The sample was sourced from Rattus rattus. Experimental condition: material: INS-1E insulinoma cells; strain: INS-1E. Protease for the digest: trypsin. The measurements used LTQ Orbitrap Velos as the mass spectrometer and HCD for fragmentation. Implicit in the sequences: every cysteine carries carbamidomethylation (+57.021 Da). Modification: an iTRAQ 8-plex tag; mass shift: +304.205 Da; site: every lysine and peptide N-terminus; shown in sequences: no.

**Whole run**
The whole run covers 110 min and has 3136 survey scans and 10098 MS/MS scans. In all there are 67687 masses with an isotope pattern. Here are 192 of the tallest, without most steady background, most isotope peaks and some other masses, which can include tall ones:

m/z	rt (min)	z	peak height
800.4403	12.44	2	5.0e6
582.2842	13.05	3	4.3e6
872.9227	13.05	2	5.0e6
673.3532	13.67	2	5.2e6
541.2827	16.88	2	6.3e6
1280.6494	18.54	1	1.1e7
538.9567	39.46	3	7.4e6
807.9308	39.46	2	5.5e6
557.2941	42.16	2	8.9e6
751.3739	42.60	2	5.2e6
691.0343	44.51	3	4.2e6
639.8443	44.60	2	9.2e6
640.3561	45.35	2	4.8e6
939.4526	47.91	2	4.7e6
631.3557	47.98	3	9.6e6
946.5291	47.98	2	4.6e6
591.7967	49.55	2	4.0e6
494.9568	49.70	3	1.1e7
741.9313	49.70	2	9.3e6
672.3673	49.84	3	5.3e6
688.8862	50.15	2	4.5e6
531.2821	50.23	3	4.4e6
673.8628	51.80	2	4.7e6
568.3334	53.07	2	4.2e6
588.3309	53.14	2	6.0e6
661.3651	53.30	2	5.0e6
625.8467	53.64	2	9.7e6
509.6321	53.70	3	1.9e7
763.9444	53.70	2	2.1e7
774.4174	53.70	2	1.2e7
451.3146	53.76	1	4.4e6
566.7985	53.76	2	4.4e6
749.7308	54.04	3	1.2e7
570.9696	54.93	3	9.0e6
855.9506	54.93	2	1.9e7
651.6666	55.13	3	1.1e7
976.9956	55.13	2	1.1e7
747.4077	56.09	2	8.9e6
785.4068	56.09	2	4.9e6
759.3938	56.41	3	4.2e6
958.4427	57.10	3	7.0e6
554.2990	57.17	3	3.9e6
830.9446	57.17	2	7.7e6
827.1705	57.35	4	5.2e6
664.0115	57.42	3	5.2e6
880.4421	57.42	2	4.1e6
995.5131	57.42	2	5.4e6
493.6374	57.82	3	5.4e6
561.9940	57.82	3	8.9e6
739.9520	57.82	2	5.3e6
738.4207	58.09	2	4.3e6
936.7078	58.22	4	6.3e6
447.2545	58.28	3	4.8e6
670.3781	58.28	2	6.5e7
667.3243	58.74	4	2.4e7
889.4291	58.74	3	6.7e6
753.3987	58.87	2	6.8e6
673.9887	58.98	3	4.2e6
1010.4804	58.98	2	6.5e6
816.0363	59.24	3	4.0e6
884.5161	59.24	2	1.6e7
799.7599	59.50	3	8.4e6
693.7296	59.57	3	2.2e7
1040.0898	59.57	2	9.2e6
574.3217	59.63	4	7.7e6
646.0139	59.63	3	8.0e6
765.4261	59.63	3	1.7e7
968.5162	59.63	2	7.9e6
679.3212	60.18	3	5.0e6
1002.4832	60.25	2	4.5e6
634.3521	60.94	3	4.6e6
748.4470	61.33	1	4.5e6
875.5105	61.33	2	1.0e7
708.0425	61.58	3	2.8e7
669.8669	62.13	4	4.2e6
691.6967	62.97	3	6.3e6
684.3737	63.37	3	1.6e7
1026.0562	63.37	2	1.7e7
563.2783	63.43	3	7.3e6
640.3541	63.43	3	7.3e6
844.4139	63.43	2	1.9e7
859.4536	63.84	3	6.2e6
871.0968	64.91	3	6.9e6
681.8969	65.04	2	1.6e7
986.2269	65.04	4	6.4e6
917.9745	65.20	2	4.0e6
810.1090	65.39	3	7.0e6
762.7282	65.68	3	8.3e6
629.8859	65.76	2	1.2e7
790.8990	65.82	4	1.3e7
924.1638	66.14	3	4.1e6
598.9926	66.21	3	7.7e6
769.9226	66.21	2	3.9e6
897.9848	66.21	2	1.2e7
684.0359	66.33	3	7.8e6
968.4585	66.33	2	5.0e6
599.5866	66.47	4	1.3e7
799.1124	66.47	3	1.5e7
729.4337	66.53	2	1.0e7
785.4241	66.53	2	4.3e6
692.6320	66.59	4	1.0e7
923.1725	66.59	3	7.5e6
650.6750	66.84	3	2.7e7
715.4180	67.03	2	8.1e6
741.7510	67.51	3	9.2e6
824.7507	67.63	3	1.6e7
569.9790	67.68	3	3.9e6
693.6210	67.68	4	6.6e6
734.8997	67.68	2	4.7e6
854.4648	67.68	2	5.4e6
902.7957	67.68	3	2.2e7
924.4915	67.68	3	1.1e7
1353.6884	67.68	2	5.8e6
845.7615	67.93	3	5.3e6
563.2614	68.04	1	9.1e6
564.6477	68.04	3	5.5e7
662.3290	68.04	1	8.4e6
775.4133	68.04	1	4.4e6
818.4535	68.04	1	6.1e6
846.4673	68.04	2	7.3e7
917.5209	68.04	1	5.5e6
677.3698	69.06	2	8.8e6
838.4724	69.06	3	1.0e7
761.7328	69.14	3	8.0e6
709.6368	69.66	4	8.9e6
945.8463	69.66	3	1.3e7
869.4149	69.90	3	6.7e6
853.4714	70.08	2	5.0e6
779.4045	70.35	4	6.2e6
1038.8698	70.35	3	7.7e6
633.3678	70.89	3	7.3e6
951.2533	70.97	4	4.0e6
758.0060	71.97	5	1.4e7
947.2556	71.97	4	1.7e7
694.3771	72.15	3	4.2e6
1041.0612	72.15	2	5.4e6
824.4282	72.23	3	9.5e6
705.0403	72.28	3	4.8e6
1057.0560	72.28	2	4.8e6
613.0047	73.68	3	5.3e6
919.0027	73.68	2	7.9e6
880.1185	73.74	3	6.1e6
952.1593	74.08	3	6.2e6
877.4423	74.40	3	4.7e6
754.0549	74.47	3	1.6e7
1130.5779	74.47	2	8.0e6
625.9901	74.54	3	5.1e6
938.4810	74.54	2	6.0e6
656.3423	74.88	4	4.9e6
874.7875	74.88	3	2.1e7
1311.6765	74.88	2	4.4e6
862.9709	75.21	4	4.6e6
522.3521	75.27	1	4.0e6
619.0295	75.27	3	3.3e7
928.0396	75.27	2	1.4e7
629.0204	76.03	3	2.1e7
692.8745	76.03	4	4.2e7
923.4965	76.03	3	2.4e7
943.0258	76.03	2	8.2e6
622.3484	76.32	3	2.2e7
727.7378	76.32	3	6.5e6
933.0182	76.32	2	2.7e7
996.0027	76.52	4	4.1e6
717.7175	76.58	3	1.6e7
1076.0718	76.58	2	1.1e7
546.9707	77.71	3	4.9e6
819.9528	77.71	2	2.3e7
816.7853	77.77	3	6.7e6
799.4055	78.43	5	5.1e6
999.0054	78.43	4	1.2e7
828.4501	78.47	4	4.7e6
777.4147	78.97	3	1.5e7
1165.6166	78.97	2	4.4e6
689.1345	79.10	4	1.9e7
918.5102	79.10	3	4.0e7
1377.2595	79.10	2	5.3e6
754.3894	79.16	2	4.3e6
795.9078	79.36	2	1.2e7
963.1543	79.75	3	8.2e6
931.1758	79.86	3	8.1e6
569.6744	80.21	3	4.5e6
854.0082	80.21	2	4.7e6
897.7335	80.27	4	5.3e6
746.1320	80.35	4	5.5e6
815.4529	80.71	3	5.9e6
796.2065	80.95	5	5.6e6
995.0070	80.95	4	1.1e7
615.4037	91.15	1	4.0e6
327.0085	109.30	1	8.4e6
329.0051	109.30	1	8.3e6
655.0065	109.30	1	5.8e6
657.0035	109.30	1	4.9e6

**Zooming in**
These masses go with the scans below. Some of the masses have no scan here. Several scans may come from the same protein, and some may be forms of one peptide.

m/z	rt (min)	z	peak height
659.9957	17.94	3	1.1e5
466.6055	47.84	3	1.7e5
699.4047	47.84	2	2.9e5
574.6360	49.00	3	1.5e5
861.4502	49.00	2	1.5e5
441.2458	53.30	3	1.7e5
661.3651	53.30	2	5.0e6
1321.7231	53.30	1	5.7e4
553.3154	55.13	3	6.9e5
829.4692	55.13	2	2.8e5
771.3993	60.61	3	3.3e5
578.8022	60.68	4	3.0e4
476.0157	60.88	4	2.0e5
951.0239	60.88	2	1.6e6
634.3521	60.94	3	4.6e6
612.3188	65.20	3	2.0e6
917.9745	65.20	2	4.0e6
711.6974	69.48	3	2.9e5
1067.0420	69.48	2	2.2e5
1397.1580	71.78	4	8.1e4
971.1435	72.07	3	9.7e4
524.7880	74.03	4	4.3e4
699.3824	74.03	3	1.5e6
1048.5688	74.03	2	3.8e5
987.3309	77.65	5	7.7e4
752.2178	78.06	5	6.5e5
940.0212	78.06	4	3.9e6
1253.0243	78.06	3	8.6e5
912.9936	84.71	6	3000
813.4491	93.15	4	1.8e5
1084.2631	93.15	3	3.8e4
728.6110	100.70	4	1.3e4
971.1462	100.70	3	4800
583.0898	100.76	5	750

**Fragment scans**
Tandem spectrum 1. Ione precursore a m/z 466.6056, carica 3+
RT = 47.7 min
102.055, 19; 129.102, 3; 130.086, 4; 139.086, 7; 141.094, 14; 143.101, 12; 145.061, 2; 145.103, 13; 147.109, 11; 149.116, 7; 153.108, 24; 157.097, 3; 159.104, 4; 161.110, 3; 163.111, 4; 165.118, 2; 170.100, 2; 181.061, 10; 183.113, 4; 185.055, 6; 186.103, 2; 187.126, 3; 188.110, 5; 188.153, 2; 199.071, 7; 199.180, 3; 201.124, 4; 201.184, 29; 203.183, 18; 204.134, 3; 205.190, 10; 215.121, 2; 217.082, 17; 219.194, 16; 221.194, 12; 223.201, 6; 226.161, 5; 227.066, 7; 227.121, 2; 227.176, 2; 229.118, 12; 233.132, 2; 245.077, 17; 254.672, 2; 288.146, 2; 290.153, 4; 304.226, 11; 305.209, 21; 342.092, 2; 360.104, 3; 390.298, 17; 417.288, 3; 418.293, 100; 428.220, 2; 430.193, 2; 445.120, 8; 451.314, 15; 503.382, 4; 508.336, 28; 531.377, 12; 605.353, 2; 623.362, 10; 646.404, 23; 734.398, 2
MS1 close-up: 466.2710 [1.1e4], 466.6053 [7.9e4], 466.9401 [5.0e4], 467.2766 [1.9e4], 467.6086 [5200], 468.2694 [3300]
Proposed sequence: LLDEDGK 99%
Peak assignments: 418.293: b1, 508.336: y2, 646.404: b3, 305.209: cleaved tag, 102.055: immonium E, 390.298: a1, 451.314: y1, 531.377: b2, 623.362: y3, 226.161: y1²⁺, 503.382: a2, 360.104: DED internal, 605.353: y3-H2O, 734.398: y4-H2O, 342.092: DED-H2O internal, 254.672: y2²⁺

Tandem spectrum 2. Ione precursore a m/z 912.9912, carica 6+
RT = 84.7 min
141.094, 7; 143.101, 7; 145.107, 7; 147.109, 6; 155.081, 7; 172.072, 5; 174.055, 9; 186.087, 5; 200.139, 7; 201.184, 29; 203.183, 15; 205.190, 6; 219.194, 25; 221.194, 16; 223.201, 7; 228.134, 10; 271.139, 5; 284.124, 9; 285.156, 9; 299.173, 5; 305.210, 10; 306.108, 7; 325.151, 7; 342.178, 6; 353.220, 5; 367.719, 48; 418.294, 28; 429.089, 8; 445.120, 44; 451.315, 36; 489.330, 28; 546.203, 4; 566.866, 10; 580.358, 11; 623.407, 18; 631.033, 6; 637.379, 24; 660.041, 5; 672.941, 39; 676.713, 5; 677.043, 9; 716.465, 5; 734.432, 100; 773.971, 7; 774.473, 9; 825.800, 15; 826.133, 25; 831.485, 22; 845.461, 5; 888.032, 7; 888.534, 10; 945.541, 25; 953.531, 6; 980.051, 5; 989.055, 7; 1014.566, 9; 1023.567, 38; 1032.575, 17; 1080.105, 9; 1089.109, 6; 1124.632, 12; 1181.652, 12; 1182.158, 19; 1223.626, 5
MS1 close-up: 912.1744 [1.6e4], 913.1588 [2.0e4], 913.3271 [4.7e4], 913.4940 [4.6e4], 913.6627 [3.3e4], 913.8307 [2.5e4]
Proposed sequence: no confident match

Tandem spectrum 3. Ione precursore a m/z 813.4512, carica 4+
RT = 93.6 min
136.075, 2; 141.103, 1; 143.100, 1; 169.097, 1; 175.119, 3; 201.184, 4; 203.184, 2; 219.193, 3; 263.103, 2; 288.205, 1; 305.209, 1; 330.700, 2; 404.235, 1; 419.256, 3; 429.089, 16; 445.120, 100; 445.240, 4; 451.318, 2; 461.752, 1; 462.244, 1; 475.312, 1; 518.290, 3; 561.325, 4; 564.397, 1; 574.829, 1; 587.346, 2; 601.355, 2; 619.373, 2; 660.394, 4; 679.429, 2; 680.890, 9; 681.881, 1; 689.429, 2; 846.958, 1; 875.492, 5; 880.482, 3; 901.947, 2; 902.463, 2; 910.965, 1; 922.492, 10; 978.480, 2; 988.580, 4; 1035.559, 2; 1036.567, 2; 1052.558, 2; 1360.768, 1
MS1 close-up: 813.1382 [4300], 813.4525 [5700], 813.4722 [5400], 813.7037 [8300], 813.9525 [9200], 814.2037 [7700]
Proposed sequence: ANAVFDILAVLQSEDPEEIKEGVR 90%
Peak assignments: 922.492: b6, 680.890: y9²⁺, 561.325: b3, 660.394: b4, 175.119: y1, 1036.567: b7 M+1, 902.463: y13-NH3²⁺ M+1, 1035.559: b7, 901.947: y13-NH3²⁺, 1360.768: y9, 305.209: cleaved tag

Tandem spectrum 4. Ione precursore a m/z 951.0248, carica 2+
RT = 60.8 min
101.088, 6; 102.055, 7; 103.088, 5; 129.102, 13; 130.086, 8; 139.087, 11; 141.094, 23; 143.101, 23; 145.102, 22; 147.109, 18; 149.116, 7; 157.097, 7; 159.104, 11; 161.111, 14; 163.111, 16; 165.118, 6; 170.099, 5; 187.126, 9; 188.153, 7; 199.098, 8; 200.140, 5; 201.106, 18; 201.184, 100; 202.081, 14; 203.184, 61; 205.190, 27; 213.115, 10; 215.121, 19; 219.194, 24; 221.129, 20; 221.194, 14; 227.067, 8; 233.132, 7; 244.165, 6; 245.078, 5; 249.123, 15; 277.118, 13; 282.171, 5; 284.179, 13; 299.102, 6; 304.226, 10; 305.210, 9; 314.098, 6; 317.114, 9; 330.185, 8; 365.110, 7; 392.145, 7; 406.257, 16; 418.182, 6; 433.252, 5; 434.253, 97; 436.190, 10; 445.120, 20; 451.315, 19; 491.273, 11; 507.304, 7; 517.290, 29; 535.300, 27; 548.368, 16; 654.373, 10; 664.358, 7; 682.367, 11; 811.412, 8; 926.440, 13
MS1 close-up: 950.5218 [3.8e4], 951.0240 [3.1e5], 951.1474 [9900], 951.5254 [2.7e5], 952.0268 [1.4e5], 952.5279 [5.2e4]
Proposed sequence: ETFEDSNLLPK 99%
Peak assignments: 434.253: b1, 517.290: b2-H2O, 535.300: b2, 451.315: y1, 548.368: y2, 406.257: a1, 926.440: b5, 682.367: b3, 654.373: a3, 305.210: cleaved tag, 811.412: b4, 102.055: immonium E, 507.304: a2, 392.145: FED internal, 664.358: b3-H2O

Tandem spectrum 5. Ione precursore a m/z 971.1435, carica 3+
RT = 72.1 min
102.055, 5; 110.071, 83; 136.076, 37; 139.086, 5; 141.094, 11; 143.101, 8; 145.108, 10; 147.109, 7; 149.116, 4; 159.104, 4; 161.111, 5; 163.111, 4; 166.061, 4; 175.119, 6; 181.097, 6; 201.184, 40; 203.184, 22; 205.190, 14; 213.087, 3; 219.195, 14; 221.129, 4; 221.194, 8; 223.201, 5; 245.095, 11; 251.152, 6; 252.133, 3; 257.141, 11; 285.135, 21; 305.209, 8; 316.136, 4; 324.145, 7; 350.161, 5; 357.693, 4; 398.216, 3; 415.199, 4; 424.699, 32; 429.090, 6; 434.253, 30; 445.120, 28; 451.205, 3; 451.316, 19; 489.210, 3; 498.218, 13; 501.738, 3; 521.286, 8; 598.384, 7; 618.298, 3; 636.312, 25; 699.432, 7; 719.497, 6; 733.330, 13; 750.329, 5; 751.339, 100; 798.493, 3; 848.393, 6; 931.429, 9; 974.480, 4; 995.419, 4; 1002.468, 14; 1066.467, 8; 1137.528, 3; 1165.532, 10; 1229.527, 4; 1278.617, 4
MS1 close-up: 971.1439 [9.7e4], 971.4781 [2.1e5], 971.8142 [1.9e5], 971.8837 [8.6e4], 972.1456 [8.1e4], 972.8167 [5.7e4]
Proposed sequence: ESDDPM(ox)AYIHFTAEGEVTFK 99%
Peak assignments: 751.339: b4, 110.071: immonium H, 136.076: immonium Y, 434.253: b1, 636.312: b3, 285.135: HF internal, 451.316: y1, 1002.468: b7-CH4SO, 733.330: b4-H2O, 257.141: HF-CO internal, 245.095: PM(ox) internal, 1165.532: b8-CH4SO, 931.429: b6-CH4SO, 521.286: b2, 1066.467: b7, 305.209: cleaved tag, 699.432: y3, 598.384: y2, 251.152: IH internal, 848.393: b5, 102.055: immonium E, 1278.617: b9-CH4SO, 1229.527: b8, 316.136: PM(ox)A internal, 995.419: b6, 798.493: y4, 618.298: b3-H2O, 398.216: IHF internal, 213.087: DP internal

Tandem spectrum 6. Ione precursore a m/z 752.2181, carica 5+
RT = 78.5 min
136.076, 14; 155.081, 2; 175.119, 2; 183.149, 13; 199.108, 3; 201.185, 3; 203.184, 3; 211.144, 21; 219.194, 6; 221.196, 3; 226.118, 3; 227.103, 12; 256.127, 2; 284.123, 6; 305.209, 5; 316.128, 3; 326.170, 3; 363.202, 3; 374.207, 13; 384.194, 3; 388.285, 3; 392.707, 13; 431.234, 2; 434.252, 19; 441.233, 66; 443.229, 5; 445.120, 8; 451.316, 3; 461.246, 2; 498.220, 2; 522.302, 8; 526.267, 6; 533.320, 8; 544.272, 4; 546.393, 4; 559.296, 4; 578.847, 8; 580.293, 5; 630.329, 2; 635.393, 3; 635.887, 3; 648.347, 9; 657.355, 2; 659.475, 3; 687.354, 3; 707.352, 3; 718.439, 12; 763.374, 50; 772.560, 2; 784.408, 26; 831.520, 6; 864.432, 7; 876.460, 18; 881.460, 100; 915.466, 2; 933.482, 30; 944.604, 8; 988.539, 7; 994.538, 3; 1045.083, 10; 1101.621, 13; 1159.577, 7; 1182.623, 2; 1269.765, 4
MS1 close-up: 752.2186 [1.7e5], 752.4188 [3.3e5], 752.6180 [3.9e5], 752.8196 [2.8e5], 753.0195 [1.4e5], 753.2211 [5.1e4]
Proposed sequence: EVDDLGPEVGDIKIIPLYSTLPPQQQQR 99%
Peak assignments: 881.460: y7, 441.233: y7²⁺, 763.374: b4, 933.482: b6, 784.408: y6, 211.144: IP internal, 434.252: b1, 876.460: b5, 136.076: immonium Y, 1101.621: b15²⁺, 183.149: IP-CO internal, 392.707: y6²⁺, 374.207: PLY internal, 227.103: PE internal, 718.439: GDIK internal, 1045.083: b14²⁺, 648.347: b3, 533.320: b2, 988.539: b13²⁺, 1159.577: b8, 864.432: y7-NH3, 284.123: GPE internal, 305.209: cleaved tag, 559.296: y4, 546.393: IK internal, 659.475: IKI internal, 326.170: PEV internal, 687.354: y5, 384.194: y6-NH3²⁺, 994.538: y8, 199.108: PE-CO internal, 226.118: PQ internal, 707.352: PPQQQQ internal, 630.329: b3-H2O, 431.234: y3, 175.119: y1, 155.081: GP internal, 915.466: b6-H2O, 772.560: IKII internal, 498.220: PEVGD internal, 1182.623: y10

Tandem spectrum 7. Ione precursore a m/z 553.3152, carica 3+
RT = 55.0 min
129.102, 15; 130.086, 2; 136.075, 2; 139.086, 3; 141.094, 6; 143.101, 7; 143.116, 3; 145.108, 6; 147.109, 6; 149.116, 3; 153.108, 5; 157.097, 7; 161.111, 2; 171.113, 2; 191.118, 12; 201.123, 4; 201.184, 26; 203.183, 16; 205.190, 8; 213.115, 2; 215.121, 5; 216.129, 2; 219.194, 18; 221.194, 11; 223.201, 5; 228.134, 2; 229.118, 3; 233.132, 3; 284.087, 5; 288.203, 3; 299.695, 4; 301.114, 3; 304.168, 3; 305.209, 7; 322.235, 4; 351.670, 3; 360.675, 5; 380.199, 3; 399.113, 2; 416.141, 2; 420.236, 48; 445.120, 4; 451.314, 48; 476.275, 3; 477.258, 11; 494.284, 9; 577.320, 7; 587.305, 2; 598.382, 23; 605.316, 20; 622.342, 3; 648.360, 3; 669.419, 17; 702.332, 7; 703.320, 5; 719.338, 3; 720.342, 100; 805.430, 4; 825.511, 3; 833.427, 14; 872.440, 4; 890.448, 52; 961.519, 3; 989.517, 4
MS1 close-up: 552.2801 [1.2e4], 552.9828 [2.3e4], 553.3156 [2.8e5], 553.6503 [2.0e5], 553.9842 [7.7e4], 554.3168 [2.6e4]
Proposed sequence: N(deam)GQDLGVAFK 99%
Peak assignments: 720.342: b4, 890.448: b6, 451.314: y1, 420.236: b1, 598.382: y2, 605.316: b3, 669.419: y3, 129.102: GV-CO internal, 833.427: b5, 477.258: b2, 305.209: cleaved tag, 702.332: b4-H2O, 577.320: a3, 157.097: GV internal, 703.320: b4-NH3, 299.695: y2²⁺, 201.123: DL-CO internal, 805.430: a5, 989.517: b7, 872.440: b6-H2O, 143.116: LG-CO internal, 229.118: DL internal, 825.511: y5, 301.114: GQD internal, 961.519: a7, 228.134: GVA internal, 171.113: LG internal, 587.305: b3-H2O

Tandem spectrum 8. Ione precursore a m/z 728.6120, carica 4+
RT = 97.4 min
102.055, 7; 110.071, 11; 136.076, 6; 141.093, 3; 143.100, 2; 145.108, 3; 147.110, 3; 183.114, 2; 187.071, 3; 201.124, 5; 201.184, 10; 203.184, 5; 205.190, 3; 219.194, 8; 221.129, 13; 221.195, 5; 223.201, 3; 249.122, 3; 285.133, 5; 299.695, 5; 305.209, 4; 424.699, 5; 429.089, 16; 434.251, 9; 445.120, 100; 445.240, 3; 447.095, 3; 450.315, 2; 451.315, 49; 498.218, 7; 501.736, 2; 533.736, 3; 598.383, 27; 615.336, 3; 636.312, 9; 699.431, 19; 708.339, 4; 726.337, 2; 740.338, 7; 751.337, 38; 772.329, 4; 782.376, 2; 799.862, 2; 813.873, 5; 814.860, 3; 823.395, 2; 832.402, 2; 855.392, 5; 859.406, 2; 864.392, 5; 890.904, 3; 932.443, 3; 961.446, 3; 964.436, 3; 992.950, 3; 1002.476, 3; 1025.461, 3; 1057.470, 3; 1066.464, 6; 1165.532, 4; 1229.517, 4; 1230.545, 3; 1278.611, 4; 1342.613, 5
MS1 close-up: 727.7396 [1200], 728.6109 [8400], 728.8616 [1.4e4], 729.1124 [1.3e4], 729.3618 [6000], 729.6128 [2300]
Same neutral mass as scan 5, in a different charge state, but 25 min later. The peaks in common include that scan's b1, b3, b4, b7, b8, y1, y2 and y3.
Proposed sequence: ESDDPM(ox)AYIHFTAEGEVTFK 99%
Peak assignments: 451.315: y1, 751.337: b4, 598.383: y2, 699.431: y3, 221.129: FT-CO internal, 110.071: immonium H, 434.251: b1, 636.312: b3, 740.338: b10²⁺, 102.055: immonium E, 136.076: immonium Y, 1066.464: b7, 1342.613: b9, 201.124: VT internal, 864.392: b12²⁺, 299.695: y2²⁺, 285.133: HF internal, 855.392: b12-H2O²⁺, 813.873: b11²⁺, 1278.611: b9-CH4SO, 1229.517: b8, 1165.532: b8-CH4SO, 305.209: cleaved tag, 964.436: b14²⁺, 187.071: EG internal, 1057.470: b16²⁺, 992.950: b15²⁺, 1002.476: b7-CH4SO, 249.122: FT internal, 890.904: b13-H2O²⁺, 183.114: VT-H2O internal

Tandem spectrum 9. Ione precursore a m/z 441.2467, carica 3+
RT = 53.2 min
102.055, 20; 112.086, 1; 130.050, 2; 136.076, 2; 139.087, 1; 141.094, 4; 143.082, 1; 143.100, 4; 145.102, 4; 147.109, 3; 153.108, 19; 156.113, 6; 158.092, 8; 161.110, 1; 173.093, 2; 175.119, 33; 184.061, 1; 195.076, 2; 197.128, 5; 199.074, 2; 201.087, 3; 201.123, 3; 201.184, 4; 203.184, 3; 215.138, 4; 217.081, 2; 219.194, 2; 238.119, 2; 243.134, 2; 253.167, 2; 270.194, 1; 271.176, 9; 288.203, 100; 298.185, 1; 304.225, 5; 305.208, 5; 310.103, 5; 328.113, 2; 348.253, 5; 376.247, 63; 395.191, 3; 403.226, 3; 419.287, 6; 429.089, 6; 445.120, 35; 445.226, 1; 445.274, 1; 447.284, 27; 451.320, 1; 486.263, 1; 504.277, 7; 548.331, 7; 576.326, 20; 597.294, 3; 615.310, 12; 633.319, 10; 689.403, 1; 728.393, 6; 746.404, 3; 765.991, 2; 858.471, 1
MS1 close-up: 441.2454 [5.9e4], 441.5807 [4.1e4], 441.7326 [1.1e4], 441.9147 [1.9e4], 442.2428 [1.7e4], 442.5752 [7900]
Proposed sequence: AAELETDIR 99%
Peak assignments: 288.203: y2, 376.247: b1, 175.119: y1, 447.284: b2, 576.326: b3, 102.055: immonium E, 615.310: y5-H2O, 633.319: y5, 271.176: y2-NH3, 158.092: y1-NH3, 504.277: y4, 548.331: a3, 419.287: a2, 728.393: y6-H2O, 348.253: a1, 305.208: cleaved tag, 215.138: EL-CO internal, 746.404: y6, 201.087: AE internal, 403.226: y3, 173.093: AE-CO internal, 243.134: EL internal, 217.081: TD internal, 199.074: TD-H2O internal, 486.263: y4-H2O, 689.403: b4, 112.086: immonium R-NH3, 270.194: y2-H2O

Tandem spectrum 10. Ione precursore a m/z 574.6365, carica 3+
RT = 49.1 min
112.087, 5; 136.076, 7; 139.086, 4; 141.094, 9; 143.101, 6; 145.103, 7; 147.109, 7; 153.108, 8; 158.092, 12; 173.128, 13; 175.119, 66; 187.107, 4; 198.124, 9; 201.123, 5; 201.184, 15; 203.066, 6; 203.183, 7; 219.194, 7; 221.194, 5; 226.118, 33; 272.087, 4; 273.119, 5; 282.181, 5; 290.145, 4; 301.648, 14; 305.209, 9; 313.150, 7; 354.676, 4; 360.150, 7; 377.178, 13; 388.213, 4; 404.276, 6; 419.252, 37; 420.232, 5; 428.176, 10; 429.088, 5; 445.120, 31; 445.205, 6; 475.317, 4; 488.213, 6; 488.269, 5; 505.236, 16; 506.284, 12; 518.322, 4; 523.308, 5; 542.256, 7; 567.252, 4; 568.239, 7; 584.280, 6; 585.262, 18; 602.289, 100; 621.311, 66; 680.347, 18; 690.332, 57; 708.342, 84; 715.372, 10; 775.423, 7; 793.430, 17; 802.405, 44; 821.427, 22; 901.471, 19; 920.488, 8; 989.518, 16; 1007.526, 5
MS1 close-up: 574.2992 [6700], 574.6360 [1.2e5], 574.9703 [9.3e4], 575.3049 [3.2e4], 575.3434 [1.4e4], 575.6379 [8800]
Proposed sequence: NSDSIVSLPQSDR 99%
Peak assignments: 602.289: y5, 708.342: b4, 621.311: b3, 175.119: y1, 690.332: b4-H2O, 802.405: y7, 419.252: b1, 226.118: PQ internal, 821.427: b5, 901.471: y8, 585.262: y5-NH3, 680.347: a4, 793.430: a5, 989.518: b7-H2O, 505.236: y4, 301.648: y5²⁺, 173.128: SI-CO internal, 377.178: y3, 158.092: y1-NH3, 506.284: b2, 715.372: y6, 428.176: PQSD internal, 198.124: PQ-CO internal, 305.209: cleaved tag, 920.488: b6, 360.150: y3-NH3, 313.150: PQS internal, 488.213: y4-NH3, 203.066: SD internal, 584.280: y5-H2O, 488.269: b2-H2O, 1007.526: b7, 273.119: y2-NH3, 201.123: SI internal, 112.087: immonium R-NH3, 290.145: y2, 187.107: VS internal

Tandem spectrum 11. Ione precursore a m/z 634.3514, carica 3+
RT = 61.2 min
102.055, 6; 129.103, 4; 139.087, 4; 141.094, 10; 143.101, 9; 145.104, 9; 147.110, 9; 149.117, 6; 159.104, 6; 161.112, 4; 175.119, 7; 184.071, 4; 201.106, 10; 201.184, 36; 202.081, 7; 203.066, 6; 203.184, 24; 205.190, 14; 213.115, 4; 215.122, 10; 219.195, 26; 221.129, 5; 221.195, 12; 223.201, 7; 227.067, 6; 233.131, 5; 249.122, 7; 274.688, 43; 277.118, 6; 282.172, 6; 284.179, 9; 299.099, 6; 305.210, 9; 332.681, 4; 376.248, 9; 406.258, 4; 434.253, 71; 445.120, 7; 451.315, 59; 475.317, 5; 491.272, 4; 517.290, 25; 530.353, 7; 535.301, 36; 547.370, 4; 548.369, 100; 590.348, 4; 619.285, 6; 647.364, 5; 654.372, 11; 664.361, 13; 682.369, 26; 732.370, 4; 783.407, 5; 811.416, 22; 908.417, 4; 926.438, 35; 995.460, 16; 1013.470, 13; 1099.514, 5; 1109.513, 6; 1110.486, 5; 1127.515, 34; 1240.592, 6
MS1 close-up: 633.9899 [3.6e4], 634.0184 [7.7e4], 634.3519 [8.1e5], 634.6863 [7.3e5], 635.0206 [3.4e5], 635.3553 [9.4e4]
The same neutral mass as scan 4, at another charge and at about the same time. The peaks in common include scan 4's b1, b2, b3, b4, b5, y1 and y2.
Proposed sequence: ETFEDSNLLPK 99%
Peak assignments: 548.369: y2, 434.253: b1, 451.315: y1, 274.688: y2²⁺, 535.301: b2, 926.438: b5, 1127.515: b7, 682.369: b3, 517.290: b2-H2O, 811.416: b4, 995.460: b6-H2O, 1013.470: b6, 664.361: b3-H2O, 654.372: a3, 305.210: cleaved tag, 249.122: TF internal, 530.353: y2-H2O, 202.081: SN internal, 277.118: FE internal, 102.055: immonium E, 203.066: DS internal, 1240.592: b8, 1110.486: b7-NH3, 1099.514: a7, 221.129: TF-CO internal, 783.407: a4, 184.071: SN-H2O internal, 406.258: a1

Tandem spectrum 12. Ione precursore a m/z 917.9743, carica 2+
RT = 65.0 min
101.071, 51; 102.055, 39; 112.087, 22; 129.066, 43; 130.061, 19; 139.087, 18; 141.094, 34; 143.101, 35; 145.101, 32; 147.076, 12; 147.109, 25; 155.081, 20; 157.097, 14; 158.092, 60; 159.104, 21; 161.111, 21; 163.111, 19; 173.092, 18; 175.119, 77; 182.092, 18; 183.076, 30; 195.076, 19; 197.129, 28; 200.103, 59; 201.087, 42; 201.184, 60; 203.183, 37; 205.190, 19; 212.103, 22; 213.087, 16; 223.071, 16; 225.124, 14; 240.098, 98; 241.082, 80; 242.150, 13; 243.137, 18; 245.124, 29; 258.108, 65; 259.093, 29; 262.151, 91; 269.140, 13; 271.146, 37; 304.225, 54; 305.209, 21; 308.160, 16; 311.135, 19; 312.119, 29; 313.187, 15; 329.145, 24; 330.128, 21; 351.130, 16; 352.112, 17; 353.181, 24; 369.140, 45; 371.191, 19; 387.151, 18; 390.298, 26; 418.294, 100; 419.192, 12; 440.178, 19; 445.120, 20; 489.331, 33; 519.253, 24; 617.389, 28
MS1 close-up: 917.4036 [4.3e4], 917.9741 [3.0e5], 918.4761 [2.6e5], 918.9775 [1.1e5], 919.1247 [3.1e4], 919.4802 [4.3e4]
Proposed sequence: LAQAEEQLEQESR 99%
Peak assignments: 418.294: b1, 262.151: y2, 175.119: y1, 158.092: y1-NH3, 101.071: immonium Q, 369.140: EEQ-H2O internal, 102.055: immonium E, 489.331: b2, 312.119: AEE-H2O internal, 245.124: y2-NH3, 617.389: b3, 390.298: a1, 329.145: QAE internal, 353.181: EQL-H2O internal, 519.253: y4, 112.087: immonium R-NH3, 305.209: cleaved tag, 330.128: AEE internal, 311.135: QAE-H2O internal, 371.191: EQL internal, 387.151: EEQ internal

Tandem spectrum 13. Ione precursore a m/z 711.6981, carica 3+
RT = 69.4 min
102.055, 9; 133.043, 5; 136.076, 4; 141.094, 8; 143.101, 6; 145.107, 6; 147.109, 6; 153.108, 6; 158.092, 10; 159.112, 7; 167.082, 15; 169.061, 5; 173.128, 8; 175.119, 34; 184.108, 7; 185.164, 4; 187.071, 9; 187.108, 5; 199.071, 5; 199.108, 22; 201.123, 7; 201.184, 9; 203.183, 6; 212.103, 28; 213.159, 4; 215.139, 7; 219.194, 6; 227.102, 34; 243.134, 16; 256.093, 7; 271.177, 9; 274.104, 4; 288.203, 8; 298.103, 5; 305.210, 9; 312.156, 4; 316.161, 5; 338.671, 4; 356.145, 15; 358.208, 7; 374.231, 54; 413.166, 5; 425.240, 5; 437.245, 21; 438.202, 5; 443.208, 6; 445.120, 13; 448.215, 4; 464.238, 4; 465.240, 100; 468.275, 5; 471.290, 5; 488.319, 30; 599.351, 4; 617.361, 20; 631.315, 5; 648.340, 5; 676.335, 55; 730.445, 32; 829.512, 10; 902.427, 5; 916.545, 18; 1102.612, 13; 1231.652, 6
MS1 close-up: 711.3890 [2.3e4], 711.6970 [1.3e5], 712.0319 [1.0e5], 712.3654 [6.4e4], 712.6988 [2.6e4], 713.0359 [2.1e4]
Proposed sequence: CPNPEEGESVLELSLR 99%
Peak assignments: 465.240: b1, 676.335: b3, 175.119: y1, 227.102: PE internal, 730.445: y6, 488.319: y4, 212.103: PN internal, 199.108: PE-CO internal, 437.245: a1, 617.361: y5, 916.545: y8, 243.134: LE internal, 356.145: PEE internal, 1102.612: y10, 158.092: y1-NH3, 829.512: y7, 305.210: cleaved tag, 187.071: EG internal, 102.055: immonium E, 271.177: y2-NH3, 173.128: LS-CO internal, 288.203: y2, 256.093: GES-H2O internal, 159.112: SV-CO internal, 184.108: PN-CO internal, 358.208: y3-NH3, 201.123: LS internal, 215.139: LE-CO internal, 1231.652: y11, 133.043: immonium C(cam), 648.340: a3, 902.427: b5, 413.166: PEEG internal, 187.108: SV internal, 169.061: EG-H2O internal, 438.202: PNPE internal, 471.290: y4-NH3, 185.164: VL-CO internal, 599.351: y5-H2O, 213.159: VL internal, 274.104: GES internal

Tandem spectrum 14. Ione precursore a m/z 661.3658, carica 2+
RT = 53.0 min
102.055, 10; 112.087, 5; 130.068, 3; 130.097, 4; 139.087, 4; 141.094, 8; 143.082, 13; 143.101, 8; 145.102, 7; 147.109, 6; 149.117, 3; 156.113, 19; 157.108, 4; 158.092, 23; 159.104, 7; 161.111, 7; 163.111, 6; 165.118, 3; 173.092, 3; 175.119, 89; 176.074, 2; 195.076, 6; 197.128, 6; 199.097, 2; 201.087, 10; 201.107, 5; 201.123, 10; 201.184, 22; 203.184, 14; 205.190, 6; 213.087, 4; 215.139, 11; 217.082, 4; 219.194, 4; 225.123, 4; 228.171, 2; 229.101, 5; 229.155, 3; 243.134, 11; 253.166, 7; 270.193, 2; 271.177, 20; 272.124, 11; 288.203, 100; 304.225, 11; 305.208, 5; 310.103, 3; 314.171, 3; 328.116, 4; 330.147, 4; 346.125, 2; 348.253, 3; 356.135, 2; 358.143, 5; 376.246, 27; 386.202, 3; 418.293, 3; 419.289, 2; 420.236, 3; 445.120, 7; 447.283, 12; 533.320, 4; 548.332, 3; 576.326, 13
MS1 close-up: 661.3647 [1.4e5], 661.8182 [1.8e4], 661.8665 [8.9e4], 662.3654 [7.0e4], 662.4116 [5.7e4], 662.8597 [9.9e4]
Same neutral mass as scan 9, in a different charge state and at about the same time. Recurring here: that scan's b1, b2, b3, y1 and y2.
Proposed sequence: AAELETDIR 99%
Peak assignments: 288.203: y2, 175.119: y1, 376.246: b1, 158.092: y1-NH3, 271.177: y2-NH3, 576.326: b3, 447.283: b2, 215.139: EL-CO internal, 243.134: EL internal, 102.055: immonium E, 201.087: AE internal, 305.208: cleaved tag, 112.087: immonium R-NH3, 225.123: EL-H2O internal, 217.082: TD internal, 157.108: y1-H2O, 328.116: ETD-H2O internal, 548.332: a3, 348.253: a1, 314.171: AEL internal, 173.092: AE-CO internal, 386.202: y3-NH3, 346.125: ETD internal, 270.193: y2-H2O, 419.289: a2

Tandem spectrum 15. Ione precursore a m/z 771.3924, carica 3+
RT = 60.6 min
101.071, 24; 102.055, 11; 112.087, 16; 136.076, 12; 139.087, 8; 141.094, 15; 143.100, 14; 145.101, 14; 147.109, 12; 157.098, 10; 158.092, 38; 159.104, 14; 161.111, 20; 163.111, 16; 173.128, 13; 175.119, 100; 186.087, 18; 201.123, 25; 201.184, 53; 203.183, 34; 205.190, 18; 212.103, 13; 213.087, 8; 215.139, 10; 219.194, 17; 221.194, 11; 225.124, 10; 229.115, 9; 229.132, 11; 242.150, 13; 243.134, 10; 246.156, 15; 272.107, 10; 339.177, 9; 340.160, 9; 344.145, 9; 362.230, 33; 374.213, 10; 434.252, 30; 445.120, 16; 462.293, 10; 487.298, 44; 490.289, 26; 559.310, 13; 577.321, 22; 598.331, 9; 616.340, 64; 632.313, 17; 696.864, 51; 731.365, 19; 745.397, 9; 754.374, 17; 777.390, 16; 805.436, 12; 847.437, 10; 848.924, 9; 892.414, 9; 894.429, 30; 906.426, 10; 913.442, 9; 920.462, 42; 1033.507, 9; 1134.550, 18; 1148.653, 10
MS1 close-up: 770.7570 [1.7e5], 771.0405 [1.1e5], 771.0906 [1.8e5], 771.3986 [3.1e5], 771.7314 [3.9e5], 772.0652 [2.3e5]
Proposed sequence: GQSLDDLQTRYDELQAR 90%
Peak assignments: 175.119: y1, 616.340: y5, 696.864: y11²⁺, 487.298: y4, 920.462: b6, 158.092: y1-NH3, 362.230: b1, 894.429: y7, 490.289: b2, 201.123: SL internal, 101.071: immonium Q, 577.321: b3, 731.365: y6, 1134.550: y9-NH3, 754.374: y12²⁺, 112.087: immonium R-NH3, 246.156: y2, 173.128: SL-CO internal, 559.310: b3-H2O, 242.150: LQ internal, 136.076: immonium Y, 805.436: b5, 102.055: immonium E, 229.132: y2-NH3, 374.213: y3, 225.124: EL-H2O internal, 243.134: EL internal, 462.293: a2, 215.139: EL-CO internal, 848.924: b12²⁺, 598.331: y5-H2O, 344.145: LDD internal, 913.442: b13²⁺, 229.115: LD internal

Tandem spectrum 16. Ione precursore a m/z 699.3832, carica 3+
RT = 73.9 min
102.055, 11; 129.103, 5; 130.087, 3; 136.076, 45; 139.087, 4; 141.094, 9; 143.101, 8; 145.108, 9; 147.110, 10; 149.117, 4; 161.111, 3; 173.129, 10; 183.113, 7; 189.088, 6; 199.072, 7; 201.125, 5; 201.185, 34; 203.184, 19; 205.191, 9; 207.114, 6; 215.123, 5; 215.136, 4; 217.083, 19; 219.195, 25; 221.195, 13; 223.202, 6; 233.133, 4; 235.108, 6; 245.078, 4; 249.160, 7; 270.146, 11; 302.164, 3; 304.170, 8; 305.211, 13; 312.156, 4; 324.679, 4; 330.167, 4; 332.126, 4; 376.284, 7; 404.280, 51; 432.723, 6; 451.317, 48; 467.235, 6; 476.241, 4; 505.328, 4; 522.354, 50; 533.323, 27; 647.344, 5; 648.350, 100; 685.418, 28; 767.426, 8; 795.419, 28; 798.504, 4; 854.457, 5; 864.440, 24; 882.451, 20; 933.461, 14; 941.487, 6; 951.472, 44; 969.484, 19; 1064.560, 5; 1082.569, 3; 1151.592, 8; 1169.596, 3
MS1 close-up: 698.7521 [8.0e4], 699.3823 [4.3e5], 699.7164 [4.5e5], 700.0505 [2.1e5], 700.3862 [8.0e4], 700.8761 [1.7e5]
Proposed sequence: VEDFSSISELYAK 99%
Peak assignments: 648.350: b3, 404.280: b1, 522.354: y2, 451.317: y1, 136.076: immonium Y, 951.472: b6-H2O, 685.418: y3, 795.419: b4, 533.323: b2, 864.440: b5-H2O, 882.451: b5, 969.484: b6, 217.083: SE internal, 305.211: cleaved tag, 102.055: immonium E, 173.129: SI-CO internal, 1151.592: b8-H2O, 767.426: a4, 376.284: a1, 199.072: SE-H2O internal, 183.113: SI-H2O internal, 235.108: FS internal, 207.114: FS-CO internal, 189.088: SE-CO internal, 941.487: a6, 201.125: SI internal, 854.457: a5, 1064.560: b7-H2O, 798.504: y4, 312.156: ISE-H2O internal, 330.167: ISE internal, 245.078: ED internal, 505.328: a2, 1169.596: b8, 1082.569: b7

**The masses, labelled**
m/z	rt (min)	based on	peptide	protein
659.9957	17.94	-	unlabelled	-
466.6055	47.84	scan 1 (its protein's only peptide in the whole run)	LLDEDGK	Gusb (rests on one peptide)
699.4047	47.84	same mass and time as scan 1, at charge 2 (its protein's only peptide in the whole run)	LLDEDGK	Gusb (rests on one peptide)
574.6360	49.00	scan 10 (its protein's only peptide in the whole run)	NSDSIVSLPQSDR	Clasp1 (rests on one peptide)
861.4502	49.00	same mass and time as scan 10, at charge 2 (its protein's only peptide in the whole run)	NSDSIVSLPQSDR	Clasp1 (rests on one peptide)
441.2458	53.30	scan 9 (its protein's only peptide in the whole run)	AAELETDIR	Prpf6 (rests on one peptide)
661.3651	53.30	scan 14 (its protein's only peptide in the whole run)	AAELETDIR	Prpf6 (rests on one peptide)
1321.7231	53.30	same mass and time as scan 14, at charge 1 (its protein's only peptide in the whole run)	AAELETDIR	Prpf6 (rests on one peptide)
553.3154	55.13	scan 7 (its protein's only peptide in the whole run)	N(deam)GQDLGVAFK	Hnrnpu (rests on one peptide)
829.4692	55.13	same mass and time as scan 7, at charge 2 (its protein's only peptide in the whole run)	N(deam)GQDLGVAFK	Hnrnpu (rests on one peptide)
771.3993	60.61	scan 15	GQSLDDLQTRYDELQAR	Golga3
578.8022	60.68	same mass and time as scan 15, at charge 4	GQSLDDLQTRYDELQAR	Golga3
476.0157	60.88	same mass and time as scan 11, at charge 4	ETFEDSNLLPK	Asns
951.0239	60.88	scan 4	ETFEDSNLLPK	Asns
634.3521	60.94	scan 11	ETFEDSNLLPK	Asns
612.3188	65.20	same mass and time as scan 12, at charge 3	LAQAEEQLEQESR	Myh14
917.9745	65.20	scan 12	LAQAEEQLEQESR	Myh14
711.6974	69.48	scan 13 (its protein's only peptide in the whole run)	CPNPEEGESVLELSLR	Pgm2l1 (rests on one peptide)
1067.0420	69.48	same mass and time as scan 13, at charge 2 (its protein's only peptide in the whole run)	CPNPEEGESVLELSLR	Pgm2l1 (rests on one peptide)
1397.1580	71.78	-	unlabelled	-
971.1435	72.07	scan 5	ESDDPM(ox)AYIHFTAEGEVTFK	Hsp90b1
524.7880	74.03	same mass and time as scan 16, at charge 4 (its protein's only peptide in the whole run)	VEDFSSISELYAK	Gipc2 (rests on one peptide)
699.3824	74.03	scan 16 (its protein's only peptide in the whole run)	VEDFSSISELYAK	Gipc2 (rests on one peptide)
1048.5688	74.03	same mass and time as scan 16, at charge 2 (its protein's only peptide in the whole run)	VEDFSSISELYAK	Gipc2 (rests on one peptide)
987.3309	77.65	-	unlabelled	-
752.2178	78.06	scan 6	EVDDLGPEVGDIKIIPLYSTLPPQQQQR	Dhx15
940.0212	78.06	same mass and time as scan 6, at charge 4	EVDDLGPEVGDIKIIPLYSTLPPQQQQR	Dhx15
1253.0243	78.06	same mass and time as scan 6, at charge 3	EVDDLGPEVGDIKIIPLYSTLPPQQQQR	Dhx15
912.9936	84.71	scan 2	unlabelled	-
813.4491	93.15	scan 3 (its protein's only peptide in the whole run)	ANAVFDILAVLQSEDPEEIKEGVR	Noc4l (rests on one peptide)
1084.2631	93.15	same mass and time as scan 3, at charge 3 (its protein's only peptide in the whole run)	ANAVFDILAVLQSEDPEEIKEGVR	Noc4l (rests on one peptide)
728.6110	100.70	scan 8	ESDDPM(ox)AYIHFTAEGEVTFK	Hsp90b1
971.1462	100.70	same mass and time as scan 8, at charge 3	ESDDPM(ox)AYIHFTAEGEVTFK	Hsp90b1
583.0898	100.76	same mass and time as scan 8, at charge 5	ESDDPM(ox)AYIHFTAEGEVTFK	Hsp90b1